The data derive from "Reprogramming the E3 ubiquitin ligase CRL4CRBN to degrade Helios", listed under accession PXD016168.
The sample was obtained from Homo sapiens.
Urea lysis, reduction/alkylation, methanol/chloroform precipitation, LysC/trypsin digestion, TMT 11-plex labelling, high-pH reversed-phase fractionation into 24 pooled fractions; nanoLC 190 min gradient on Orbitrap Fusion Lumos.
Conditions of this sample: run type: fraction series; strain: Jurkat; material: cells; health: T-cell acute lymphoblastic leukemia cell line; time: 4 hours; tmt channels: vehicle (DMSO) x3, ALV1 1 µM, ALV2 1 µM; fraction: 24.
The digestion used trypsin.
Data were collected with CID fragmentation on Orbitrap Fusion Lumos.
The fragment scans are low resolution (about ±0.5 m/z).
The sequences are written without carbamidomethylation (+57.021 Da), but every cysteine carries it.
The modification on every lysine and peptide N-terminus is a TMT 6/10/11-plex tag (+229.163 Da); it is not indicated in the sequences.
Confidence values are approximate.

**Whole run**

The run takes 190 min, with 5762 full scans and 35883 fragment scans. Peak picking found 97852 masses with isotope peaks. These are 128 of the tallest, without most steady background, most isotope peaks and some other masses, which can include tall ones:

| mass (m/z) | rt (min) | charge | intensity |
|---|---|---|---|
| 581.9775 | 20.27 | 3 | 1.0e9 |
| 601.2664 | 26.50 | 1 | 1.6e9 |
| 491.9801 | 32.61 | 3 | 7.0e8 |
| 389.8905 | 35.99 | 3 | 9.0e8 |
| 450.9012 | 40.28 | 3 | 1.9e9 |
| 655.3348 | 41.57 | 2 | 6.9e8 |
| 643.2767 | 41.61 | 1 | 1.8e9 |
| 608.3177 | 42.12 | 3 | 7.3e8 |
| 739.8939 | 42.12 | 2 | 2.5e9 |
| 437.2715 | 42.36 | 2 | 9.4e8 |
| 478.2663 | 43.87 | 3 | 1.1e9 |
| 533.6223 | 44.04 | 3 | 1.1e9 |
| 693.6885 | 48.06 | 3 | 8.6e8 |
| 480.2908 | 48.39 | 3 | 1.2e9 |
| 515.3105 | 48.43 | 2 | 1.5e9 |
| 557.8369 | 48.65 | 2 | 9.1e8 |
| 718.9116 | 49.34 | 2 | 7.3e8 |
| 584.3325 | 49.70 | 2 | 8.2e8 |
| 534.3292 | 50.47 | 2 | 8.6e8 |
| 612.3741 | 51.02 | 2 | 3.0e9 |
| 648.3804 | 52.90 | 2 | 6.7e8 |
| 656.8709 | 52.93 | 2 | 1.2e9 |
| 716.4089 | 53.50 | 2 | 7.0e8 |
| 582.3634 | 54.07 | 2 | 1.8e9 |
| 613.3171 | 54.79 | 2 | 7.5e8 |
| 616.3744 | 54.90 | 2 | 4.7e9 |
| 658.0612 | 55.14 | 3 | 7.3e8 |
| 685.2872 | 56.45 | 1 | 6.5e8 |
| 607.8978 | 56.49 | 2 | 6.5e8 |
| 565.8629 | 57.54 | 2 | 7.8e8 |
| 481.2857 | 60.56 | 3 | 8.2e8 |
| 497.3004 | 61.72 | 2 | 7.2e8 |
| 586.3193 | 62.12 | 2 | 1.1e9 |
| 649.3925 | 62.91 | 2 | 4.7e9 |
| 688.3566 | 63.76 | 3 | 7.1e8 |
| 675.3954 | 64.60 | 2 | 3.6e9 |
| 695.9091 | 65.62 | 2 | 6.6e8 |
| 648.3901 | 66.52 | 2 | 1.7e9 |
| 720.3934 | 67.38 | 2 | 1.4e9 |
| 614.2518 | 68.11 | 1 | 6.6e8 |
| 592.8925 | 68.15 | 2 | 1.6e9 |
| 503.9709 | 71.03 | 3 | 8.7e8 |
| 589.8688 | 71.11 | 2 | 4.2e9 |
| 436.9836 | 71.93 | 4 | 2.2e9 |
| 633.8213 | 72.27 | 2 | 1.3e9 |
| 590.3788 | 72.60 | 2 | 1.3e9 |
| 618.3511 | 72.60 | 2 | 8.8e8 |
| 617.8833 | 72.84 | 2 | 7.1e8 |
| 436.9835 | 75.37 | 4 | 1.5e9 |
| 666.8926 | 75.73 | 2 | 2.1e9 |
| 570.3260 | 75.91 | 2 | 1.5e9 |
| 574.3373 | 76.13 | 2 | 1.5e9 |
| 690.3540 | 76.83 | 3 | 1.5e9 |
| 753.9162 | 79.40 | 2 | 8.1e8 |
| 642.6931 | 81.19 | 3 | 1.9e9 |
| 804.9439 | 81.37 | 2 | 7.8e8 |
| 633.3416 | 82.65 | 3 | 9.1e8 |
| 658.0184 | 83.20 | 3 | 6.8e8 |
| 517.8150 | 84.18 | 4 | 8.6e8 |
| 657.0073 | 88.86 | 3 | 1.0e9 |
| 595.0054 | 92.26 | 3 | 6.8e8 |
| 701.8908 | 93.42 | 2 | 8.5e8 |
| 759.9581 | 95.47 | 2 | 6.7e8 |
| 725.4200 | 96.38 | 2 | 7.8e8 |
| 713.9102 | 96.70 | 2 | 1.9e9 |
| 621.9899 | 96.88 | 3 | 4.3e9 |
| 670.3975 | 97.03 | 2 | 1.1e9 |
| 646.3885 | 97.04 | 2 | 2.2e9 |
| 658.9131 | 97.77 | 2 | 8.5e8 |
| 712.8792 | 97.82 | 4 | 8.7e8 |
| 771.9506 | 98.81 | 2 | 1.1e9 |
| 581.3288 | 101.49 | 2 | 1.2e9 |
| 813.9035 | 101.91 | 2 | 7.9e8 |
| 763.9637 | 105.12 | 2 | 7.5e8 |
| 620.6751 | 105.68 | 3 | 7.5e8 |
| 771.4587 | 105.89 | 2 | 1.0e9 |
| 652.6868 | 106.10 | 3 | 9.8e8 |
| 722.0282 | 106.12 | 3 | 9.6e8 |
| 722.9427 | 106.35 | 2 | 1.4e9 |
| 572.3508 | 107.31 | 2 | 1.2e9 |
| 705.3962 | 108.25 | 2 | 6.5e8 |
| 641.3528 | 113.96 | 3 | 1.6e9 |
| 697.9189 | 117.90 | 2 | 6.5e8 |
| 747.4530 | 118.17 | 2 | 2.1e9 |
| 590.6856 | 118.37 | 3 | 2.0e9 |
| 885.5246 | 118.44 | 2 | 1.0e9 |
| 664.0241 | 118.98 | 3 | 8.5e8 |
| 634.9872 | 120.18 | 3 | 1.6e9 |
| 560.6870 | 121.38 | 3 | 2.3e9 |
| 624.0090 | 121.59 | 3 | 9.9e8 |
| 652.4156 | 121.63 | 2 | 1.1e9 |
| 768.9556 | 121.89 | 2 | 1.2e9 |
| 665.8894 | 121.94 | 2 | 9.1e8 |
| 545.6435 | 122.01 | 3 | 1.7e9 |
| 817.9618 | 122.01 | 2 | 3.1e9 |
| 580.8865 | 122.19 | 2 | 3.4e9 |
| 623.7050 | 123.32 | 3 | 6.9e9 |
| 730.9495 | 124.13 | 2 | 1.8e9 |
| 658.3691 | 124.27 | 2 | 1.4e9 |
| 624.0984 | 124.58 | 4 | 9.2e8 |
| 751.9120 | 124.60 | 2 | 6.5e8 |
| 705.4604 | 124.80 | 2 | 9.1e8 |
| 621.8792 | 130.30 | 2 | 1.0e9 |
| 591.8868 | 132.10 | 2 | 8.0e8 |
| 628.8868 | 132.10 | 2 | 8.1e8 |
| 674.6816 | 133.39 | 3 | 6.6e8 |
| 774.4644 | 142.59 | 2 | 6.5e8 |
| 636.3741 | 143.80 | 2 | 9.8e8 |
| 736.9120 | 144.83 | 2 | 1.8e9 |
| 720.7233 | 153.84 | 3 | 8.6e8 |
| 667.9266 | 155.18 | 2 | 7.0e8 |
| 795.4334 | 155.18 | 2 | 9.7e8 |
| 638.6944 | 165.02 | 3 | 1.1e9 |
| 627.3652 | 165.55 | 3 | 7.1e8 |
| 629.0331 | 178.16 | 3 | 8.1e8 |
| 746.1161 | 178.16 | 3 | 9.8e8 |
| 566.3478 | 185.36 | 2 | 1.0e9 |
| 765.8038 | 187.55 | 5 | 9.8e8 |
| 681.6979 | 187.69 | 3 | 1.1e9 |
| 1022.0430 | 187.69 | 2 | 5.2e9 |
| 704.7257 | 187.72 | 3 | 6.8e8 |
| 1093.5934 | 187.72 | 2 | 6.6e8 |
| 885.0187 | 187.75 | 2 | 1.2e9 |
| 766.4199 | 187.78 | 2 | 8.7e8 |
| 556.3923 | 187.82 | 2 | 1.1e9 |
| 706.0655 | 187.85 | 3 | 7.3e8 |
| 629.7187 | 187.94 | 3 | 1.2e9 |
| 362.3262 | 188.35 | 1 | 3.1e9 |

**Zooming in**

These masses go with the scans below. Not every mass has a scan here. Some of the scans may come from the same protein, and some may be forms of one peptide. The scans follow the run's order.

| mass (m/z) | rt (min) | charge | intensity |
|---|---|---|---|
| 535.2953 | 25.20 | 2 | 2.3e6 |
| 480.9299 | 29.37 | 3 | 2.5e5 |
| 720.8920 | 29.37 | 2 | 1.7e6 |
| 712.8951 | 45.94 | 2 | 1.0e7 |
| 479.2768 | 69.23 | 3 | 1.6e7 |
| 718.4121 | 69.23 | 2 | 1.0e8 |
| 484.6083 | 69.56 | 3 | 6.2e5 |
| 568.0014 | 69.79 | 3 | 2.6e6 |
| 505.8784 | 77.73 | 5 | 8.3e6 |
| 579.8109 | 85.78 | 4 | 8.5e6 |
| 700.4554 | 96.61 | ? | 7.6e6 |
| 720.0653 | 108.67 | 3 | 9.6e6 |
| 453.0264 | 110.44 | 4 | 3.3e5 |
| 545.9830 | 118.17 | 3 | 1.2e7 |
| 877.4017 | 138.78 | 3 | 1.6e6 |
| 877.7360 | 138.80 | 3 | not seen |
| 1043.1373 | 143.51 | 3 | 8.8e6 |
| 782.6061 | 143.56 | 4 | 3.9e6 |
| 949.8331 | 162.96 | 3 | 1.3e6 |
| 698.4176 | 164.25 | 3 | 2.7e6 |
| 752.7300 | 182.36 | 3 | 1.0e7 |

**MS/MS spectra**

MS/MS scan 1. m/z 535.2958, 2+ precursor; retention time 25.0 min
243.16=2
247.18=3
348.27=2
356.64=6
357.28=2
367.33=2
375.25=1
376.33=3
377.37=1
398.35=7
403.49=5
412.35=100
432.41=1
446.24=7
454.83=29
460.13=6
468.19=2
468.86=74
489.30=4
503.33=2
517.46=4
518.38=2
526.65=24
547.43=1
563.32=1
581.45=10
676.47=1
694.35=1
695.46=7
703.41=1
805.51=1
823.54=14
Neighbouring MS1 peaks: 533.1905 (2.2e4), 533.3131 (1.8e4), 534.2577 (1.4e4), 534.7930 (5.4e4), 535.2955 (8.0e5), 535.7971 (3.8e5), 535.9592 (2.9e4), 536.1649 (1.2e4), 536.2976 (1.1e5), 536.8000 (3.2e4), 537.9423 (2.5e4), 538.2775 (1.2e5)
Assignments: {"247.18": "y2", "375.25": "y3", "489.30": "y4", "581.45": "b3", "695.46": "b4", "348.27": "b4++", "823.54": "b5", "412.35": "b5++", "468.86": "b6++", "526.65": "precursor-H2O++"}
Rank 1: HTLNQID, very strong
From: Alpha-2-HS-glycoprotein (AHSG, P12763, Bos taurus), a common contaminant

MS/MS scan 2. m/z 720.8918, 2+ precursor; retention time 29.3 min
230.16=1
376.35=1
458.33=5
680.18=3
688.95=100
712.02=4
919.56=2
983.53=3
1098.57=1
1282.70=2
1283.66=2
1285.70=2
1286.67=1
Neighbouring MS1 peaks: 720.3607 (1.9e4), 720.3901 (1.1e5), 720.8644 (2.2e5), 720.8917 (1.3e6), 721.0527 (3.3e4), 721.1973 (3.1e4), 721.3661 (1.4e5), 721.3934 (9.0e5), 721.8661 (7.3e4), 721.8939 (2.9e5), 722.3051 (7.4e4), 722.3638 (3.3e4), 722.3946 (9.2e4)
Assignments: {"376.35": "y1", "983.53": "y7", "1098.57": "y8", "458.33": "b2", "712.02": "precursor-H2O++"}
Rank 1: LDTGNSM[Oxidation]TK, strong
From: Centrosomal protein of 41 kDa (CEP41, Q9BYV8)

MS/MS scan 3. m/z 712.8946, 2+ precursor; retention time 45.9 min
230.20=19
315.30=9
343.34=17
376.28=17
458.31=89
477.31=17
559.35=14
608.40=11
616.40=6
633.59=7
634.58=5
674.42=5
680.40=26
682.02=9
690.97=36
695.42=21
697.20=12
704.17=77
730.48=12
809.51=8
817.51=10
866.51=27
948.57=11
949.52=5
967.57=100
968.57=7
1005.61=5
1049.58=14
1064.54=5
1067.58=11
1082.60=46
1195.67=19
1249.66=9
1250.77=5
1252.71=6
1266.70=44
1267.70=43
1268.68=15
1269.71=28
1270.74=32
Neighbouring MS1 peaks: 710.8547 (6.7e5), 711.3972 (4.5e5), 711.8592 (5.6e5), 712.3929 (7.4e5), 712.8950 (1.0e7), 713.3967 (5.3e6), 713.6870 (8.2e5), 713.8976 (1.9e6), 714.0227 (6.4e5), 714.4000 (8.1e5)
Compared with scan 2, this peptide measures about 15.99 Da lighter. The peaks in common include that scan's b2 and y1. Moved by the same mass: that scan's y7 to 967.57, y8 to 1082.60.
Assignments: {"376.28": "y1", "477.31": "y2", "608.40": "y3", "695.42": "y4", "809.51": "y5", "866.51": "y6", "967.57": "y7", "1082.60": "y8", "343.34": "b1", "458.31": "b2", "559.35": "b3", "616.40": "b4", "730.48": "b5", "817.51": "b6", "948.57": "b7", "1049.58": "b8", "1064.54": "y8-H2O", "315.30": "a1", "704.17": "precursor-H2O++", "968.57": "y7 M+1"}
Rank 1: LDTGNSMTK, very strong
From: Centrosomal protein of 41 kDa (CEP41, Q9BYV8)

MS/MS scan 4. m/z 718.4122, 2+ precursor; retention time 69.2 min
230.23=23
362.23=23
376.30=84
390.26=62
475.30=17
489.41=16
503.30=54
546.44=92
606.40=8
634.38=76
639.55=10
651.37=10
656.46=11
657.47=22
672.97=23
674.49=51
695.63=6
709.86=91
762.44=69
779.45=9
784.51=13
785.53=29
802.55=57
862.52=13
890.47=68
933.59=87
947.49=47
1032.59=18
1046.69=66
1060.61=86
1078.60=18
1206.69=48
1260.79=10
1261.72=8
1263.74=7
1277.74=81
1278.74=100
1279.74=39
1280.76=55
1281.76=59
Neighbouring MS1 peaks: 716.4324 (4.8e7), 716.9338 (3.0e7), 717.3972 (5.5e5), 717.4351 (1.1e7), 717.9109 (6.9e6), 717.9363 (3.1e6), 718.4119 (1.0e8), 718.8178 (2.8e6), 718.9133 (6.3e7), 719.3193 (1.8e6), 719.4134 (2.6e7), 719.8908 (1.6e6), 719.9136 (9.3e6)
Assignments: {"376.30": "y1", "489.41": "y2", "546.44": "y3", "674.49": "y4", "802.55": "y5", "933.59": "y6", "1046.69": "y7", "390.26": "b1", "503.30": "b2", "634.38": "b3", "762.44": "b4", "890.47": "b5", "947.49": "b6", "1060.61": "b7", "656.46": "y4-H2O", "657.47": "y4-NH3", "784.51": "y5-H2O", "785.53": "y5-NH3", "362.23": "a1", "475.30": "a2", "606.40": "a3", "862.52": "a5", "1032.59": "a7", "709.86": "precursor-H2O++"}
Rank 1: CLMQQGIK, very strong
From: Fermitin family homolog 3 (FERMT3, Q86UX7)

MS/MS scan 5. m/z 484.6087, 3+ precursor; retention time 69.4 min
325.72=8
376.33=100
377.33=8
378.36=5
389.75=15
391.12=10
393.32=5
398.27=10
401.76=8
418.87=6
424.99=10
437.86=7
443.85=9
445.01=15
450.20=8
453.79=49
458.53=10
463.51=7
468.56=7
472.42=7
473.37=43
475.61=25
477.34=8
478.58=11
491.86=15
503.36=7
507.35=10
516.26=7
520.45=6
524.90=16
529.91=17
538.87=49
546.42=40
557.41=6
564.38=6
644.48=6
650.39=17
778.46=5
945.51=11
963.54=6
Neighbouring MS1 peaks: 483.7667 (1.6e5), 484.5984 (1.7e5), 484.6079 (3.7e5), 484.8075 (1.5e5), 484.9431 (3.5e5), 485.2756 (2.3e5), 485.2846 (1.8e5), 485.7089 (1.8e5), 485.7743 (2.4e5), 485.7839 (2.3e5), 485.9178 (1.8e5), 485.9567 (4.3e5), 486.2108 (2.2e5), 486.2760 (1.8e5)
Against scan 4, the neutral mass is about 15.99 Da heavier. Shared peaks include scan 4's b2, y1 and y3. Shifted by that mass: that scan's b3 to 650.39, b4 to 778.46, b6 to 963.54.
Assignments: {"376.33": "y1", "546.42": "y3", "401.76": "y5++", "475.61": "y6++", "503.36": "b2", "650.39": "b3", "325.72": "b3++", "778.46": "b4", "389.75": "b4++", "453.79": "b5++", "963.54": "b6", "538.87": "b7++", "472.42": "y2-NH3", "445.01": "b5-H2O++", "945.51": "b6-H2O", "473.37": "b6-H2O++", "529.91": "b7-H2O++", "377.33": "y1 M+1"}
Rank 1: CLM[Oxidation]QQGIK, very strong
From: Fermitin family homolog 3 (FERMT3, Q86UX7)

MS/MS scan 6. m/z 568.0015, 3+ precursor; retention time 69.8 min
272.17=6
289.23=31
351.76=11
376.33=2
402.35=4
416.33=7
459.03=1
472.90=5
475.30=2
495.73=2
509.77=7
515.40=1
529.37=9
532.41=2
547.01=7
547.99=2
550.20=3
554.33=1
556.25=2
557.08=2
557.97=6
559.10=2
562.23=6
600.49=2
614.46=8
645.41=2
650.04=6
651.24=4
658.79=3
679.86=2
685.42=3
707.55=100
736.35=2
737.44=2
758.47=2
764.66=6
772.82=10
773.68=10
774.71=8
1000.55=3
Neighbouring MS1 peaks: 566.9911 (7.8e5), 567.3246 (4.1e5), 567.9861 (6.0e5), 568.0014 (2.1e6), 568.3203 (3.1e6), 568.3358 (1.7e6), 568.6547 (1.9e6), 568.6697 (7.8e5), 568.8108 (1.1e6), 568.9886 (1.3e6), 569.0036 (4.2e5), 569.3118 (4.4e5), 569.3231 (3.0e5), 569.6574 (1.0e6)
Assignments: {"289.23": "y2", "645.41": "y6", "758.47": "y7", "1000.55": "y9", "351.76": "b2++", "416.33": "b3++", "472.90": "b4++", "529.37": "b5++", "557.97": "b6++", "614.46": "b7++", "650.04": "b8++", "707.55": "b9++", "764.66": "b10++", "272.17": "y2-NH3", "685.42": "b2-NH3", "562.23": "precursor-H2O+++"}
Rank 1: KDEILGIAN[Deamidated]NR, very strong
From: Fermitin family homolog 3 (FERMT3, Q86UX7)

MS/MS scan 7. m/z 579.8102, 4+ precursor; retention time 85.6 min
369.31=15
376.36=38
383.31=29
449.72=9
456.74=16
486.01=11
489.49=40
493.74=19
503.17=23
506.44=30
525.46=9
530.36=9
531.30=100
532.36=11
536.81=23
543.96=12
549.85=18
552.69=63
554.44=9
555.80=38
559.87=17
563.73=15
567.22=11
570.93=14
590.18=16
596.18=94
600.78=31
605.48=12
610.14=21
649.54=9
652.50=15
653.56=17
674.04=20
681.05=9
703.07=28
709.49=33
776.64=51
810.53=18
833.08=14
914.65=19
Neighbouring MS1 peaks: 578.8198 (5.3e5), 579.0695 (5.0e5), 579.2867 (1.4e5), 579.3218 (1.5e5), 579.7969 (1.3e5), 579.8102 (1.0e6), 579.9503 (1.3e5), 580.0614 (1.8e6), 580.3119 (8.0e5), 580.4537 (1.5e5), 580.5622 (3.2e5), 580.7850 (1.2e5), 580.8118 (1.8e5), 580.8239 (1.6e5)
Assignments: {"376.36": "y1", "489.49": "y2", "652.50": "y3", "709.49": "y4", "810.53": "y5", "486.01": "y6++", "554.44": "y7++", "653.56": "y9++", "703.07": "y10++", "776.64": "y11++", "596.18": "y13+++", "531.30": "b3", "383.31": "b5++", "456.74": "b6++", "506.44": "b7++", "555.80": "b8++", "605.48": "b9++", "674.04": "b10++", "833.08": "b13++", "914.65": "b14++", "532.36": "b3 M+1"}
Rank 1: DGEPHFVVVHCTGYIK, very strong
From: Aryl hydrocarbon receptor nuclear translocator (ARNT, P27540)

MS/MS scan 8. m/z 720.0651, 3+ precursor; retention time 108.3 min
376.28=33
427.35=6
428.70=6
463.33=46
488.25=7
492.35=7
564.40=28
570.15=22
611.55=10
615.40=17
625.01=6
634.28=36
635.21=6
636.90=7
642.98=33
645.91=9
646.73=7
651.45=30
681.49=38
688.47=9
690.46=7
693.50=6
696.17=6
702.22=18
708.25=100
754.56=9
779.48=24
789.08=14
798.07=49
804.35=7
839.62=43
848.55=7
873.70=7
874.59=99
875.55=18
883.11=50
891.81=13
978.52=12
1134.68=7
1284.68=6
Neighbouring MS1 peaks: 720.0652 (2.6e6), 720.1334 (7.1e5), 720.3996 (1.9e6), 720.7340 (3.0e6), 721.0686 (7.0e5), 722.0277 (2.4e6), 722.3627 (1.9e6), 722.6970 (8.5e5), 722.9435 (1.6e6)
Assignments: {"376.28": "y1", "463.33": "y2", "564.40": "y3", "651.45": "y4", "779.48": "y5", "1284.68": "y10", "642.98": "y10++", "492.35": "b2", "688.47": "b4", "874.59": "b6", "1134.68": "b8", "611.55": "b9++", "690.46": "b11++", "754.56": "b12++", "798.07": "b13++", "848.55": "b14++", "891.81": "b15++", "645.91": "b10-H2O++", "681.49": "b11-H2O++", "789.08": "b13-H2O++", "839.62": "b14-H2O++", "883.11": "b15-H2O++", "875.55": "b6 M+1"}
Rank 1: VYPVSVPYSSAQSTSK, very strong
From: TGF-beta-activated kinase 1 and MAP3K7-binding protein 1 (TAB1, Q15750)

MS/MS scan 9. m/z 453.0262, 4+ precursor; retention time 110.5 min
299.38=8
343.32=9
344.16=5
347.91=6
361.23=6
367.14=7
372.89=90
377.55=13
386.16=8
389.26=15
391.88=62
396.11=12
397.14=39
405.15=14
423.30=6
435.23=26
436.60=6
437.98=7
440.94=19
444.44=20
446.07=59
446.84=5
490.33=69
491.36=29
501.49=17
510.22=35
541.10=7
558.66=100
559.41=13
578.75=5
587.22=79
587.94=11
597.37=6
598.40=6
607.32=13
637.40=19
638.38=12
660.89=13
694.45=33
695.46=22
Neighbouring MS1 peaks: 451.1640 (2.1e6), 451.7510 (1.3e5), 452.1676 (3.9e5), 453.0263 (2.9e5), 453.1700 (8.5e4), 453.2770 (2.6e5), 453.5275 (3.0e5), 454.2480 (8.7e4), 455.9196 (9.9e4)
Assignments: {"597.37": "y5", "299.38": "y5++", "377.55": "y6++", "446.07": "y7++", "510.22": "y8++", "558.66": "y9++", "372.89": "y9+++", "587.22": "y10++", "391.88": "y10+++", "660.89": "y11++", "440.94": "y11+++", "343.32": "b1", "490.33": "b2", "637.40": "b3", "694.45": "b4", "607.32": "b8++", "405.15": "b8+++", "491.36": "b2 M+1"}
Rank 1: LFFGPQHRPVILR, very strong
From: Fermitin family homolog 3 (FERMT3, Q86UX7)

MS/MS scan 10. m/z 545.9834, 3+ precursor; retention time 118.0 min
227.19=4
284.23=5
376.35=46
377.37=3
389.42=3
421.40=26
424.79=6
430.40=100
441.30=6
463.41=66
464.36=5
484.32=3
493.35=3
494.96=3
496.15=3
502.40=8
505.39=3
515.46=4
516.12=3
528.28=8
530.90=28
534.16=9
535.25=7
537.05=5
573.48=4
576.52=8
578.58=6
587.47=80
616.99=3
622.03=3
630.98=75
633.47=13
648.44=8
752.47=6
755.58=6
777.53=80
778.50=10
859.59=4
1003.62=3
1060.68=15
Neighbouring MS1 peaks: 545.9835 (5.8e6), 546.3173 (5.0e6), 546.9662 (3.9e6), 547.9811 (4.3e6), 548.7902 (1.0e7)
Assignments: {"376.35": "y1", "463.41": "y2", "576.52": "y3", "633.47": "y4", "859.59": "y6", "430.40": "y6++", "494.96": "y7++", "648.44": "b4", "777.53": "b5", "389.42": "b5++", "1003.62": "b7", "502.40": "b7++", "1060.68": "b8", "530.90": "b8++", "587.47": "b9++", "630.98": "b10++", "421.40": "y6-H2O++", "493.35": "b7-H2O++", "578.58": "b9-H2O++", "622.03": "b10-H2O++", "377.37": "y1 M+1", "464.36": "y2 M+1", "778.50": "b5 M+1"}
Rank 1: SAFLEPEGLSK, very strong
From: Germinal-center associated nuclear protein (MCM3AP, O60318)

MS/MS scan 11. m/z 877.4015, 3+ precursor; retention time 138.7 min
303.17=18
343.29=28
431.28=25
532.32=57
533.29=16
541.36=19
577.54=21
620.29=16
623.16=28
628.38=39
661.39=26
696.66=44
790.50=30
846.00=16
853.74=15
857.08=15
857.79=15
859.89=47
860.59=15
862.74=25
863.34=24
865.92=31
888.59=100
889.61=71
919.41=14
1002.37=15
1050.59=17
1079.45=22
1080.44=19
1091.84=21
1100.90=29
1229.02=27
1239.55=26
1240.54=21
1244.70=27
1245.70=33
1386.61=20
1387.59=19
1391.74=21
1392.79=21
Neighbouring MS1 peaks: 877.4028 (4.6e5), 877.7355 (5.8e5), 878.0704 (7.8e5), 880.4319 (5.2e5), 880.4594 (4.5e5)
Assignments: {"303.17": "y2", "431.28": "y3", "532.32": "y4", "661.39": "y5", "790.50": "y6", "919.41": "y7", "1079.45": "y8", "1239.55": "y9", "620.29": "y9++", "1386.61": "y10", "1002.37": "y15++", "343.29": "b1", "541.36": "b3", "628.38": "b4", "888.59": "b6", "1244.70": "b9", "623.16": "b9++", "1391.74": "b10", "696.66": "b10++", "1100.90": "b16++", "1229.02": "b18++", "860.59": "a6", "863.34": "y13-NH3++ or y13-H2O++", "533.29": "y4 M+1", "889.61": "b6 M+1", "1240.54": "y9 M+1", "1387.59": "y10 M+1", "1392.79": "b10 M+1"}
Rank 1: LPTSPYPCVFCCEEETQQR, very strong
From: Protein TESPA1 (TESPA1, A2RU30)

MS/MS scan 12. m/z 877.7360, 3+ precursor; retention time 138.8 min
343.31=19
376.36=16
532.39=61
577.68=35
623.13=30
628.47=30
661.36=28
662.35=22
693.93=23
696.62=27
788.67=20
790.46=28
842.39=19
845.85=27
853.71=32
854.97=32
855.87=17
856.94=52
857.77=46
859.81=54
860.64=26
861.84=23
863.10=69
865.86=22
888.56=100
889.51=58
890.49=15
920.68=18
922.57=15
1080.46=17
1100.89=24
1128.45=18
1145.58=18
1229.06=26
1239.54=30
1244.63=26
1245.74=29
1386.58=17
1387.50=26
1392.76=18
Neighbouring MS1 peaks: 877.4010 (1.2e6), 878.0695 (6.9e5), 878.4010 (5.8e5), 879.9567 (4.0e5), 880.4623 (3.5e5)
Assignments: {"532.39": "y4", "661.36": "y5", "790.46": "y6", "1239.54": "y9", "1386.58": "y10", "693.93": "y10++", "343.31": "b1", "628.47": "b4", "888.56": "b6", "1145.58": "b8", "1244.63": "b9", "623.13": "b9++", "696.62": "b10++", "1100.89": "b16++", "889.51": "b6 M+1"}
Rank 1: LPTSPYPCVFCCEEETQQR selected as M+1, very strong
From: Protein TESPA1 (TESPA1, A2RU30)

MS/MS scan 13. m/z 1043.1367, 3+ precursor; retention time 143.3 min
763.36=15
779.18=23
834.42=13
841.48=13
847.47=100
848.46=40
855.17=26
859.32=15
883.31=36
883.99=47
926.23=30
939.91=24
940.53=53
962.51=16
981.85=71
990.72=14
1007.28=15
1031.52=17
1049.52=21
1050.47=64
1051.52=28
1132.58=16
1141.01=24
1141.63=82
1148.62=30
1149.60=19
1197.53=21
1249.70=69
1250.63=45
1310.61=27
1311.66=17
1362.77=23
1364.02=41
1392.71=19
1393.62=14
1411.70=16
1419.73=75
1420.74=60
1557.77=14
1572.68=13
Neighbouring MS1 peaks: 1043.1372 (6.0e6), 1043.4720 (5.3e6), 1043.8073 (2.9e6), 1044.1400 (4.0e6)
Assignments: {"847.47": "y7", "962.51": "y8", "1049.52": "y9", "1148.62": "y10", "1362.77": "y12", "1419.73": "y13", "779.18": "y14++", "859.32": "y15++", "763.36": "b4", "834.42": "b5", "1050.47": "b7", "1197.53": "b8", "1310.61": "b9", "1411.70": "b10", "855.17": "b12++", "883.31": "b13++", "939.91": "b14++", "990.72": "b15++", "1141.01": "b18++", "1364.02": "b22++", "1249.70": "y11 or b20++", "848.46": "y7 M+1", "1051.52": "b7 M+1", "1149.60": "y10 M+1", "1311.66": "b9 M+1", "1420.74": "y13 M+1"}
Rank 1: DCEEATDFLTCHGLTVSDGCVELNR, very strong
From: Germinal-center associated nuclear protein (MCM3AP, O60318)

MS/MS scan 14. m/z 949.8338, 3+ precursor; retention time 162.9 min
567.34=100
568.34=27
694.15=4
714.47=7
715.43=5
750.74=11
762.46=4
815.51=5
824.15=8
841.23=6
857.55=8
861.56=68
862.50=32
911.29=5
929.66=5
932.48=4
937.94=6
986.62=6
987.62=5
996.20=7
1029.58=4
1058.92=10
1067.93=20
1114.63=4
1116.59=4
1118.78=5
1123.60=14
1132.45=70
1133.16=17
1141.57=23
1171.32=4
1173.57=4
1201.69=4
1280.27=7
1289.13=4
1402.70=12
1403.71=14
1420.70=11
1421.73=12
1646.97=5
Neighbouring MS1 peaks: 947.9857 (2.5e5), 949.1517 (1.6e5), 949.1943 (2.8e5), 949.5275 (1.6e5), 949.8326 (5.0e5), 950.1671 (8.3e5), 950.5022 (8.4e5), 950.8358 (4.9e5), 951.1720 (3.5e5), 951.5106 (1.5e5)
Assignments: {"567.34": "y5", "714.47": "y6", "815.51": "y7", "929.66": "y8", "986.62": "y9", "1114.63": "y10", "1201.69": "y11", "762.46": "b6", "861.56": "b7", "1029.58": "b9", "694.15": "b12++", "750.74": "b13++", "1646.97": "b14", "824.15": "b14++", "1067.93": "b19++", "1141.57": "b20++", "1058.92": "b19-H2O++", "1132.45": "b20-H2O++", "568.34": "y5 M+1", "862.50": "b7 M+1"}
Rank 1: GISSSTVPATQQLFSQGNTFPPTPR, strong
From: Aryl hydrocarbon receptor nuclear translocator (ARNT, P27540)

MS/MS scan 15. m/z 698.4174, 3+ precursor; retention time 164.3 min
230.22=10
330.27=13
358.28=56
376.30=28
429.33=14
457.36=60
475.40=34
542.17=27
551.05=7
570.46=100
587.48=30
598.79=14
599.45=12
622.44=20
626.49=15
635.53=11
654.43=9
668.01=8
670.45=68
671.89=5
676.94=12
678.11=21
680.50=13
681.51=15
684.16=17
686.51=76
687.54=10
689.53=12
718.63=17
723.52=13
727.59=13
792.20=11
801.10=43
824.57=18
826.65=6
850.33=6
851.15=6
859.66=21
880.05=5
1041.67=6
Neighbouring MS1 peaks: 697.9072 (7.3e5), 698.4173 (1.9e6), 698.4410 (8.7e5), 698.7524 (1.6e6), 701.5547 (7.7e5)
Assignments: no assignments
Rank 1: no reliable match

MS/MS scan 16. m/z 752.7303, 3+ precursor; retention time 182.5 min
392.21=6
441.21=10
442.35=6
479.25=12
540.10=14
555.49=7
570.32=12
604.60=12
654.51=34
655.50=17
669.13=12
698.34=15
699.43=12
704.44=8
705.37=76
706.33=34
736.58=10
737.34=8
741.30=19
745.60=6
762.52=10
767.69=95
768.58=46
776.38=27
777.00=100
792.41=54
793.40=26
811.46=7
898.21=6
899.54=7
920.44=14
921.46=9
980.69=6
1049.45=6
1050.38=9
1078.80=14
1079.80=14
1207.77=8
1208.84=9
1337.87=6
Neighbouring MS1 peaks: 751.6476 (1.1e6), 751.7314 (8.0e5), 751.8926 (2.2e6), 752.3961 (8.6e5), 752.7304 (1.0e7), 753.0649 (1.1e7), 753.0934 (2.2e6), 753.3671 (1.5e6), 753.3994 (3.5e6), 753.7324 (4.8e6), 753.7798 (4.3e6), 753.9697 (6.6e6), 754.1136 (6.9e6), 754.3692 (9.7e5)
Assignments: {"392.21": "y3", "479.25": "y4", "705.37": "y6", "792.41": "y7", "920.44": "y8", "1049.45": "y9", "745.60": "y13++", "555.49": "b3", "654.51": "b4", "1078.80": "b8", "540.10": "b8++", "1207.77": "b9", "604.60": "b9++", "669.13": "b10++", "776.38": "b12++", "736.58": "y13-H2O++", "767.69": "b5 or b12-H2O++", "655.50": "b4 M+1", "706.33": "y6 M+1", "793.40": "y7 M+1", "921.46": "y8 M+1"}
Rank 1: LVLVLPDVEEQSPESCGR, very strong
From: Germinal-center associated nuclear protein (MCM3AP, O60318)

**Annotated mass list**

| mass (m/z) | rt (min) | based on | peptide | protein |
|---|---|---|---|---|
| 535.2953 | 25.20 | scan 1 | HTLNQID | AHSG of Bos taurus, a contaminant |
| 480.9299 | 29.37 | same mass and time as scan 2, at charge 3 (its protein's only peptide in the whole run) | LDTGNSM[Oxidation]TK | CEP41 (rests on one peptide) |
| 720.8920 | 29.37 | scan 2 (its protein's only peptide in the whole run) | LDTGNSM[Oxidation]TK | CEP41 (rests on one peptide) |
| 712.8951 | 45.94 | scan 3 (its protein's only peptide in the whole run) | LDTGNSMTK | CEP41 (rests on one peptide) |
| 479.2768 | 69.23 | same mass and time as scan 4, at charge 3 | CLMQQGIK | FERMT3 |
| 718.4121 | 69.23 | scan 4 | CLMQQGIK | FERMT3 |
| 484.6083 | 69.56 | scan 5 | CLM[Oxidation]QQGIK | FERMT3 |
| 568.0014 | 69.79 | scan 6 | KDEILGIAN[Deamidated]NR | FERMT3 |
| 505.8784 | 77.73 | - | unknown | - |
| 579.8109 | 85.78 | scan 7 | DGEPHFVVVHCTGYIK | ARNT |
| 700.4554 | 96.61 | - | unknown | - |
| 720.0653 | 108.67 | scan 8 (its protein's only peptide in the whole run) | VYPVSVPYSSAQSTSK | TAB1 (rests on one peptide) |
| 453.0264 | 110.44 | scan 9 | LFFGPQHRPVILR | FERMT3 |
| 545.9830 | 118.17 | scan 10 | SAFLEPEGLSK | MCM3AP |
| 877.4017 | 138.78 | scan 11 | LPTSPYPCVFCCEEETQQR | TESPA1 |
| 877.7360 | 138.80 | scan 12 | LPTSPYPCVFCCEEETQQR selected as M+1 | TESPA1 |
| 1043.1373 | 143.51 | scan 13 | DCEEATDFLTCHGLTVSDGCVELNR | MCM3AP |
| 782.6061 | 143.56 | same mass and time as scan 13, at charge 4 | DCEEATDFLTCHGLTVSDGCVELNR | MCM3AP |
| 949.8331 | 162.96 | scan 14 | GISSSTVPATQQLFSQGNTFPPTPR | ARNT |
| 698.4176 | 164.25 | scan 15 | unknown | - |
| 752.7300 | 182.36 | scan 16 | LVLVLPDVEEQSPESCGR | MCM3AP |

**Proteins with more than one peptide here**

- Scans 4, 5, 6 and 9: 3 peptides of Fermitin family homolog 3 (FERMT3, Q86UX7). These scans cover residues 91-103, 235-242 and 567-577 of its 667 residues.
- Scans 7 and 14: 2 peptides of Aryl hydrocarbon receptor nuclear translocator (ARNT, P27540). These scans cover residues 298-313 and 571-595 of its 789 residues.
- Scans 10, 13 and 16: 3 peptides of Germinal-center associated nuclear protein (MCM3AP, O60318). These scans cover residues 912-947 and 1362-1379 of its 1980 residues.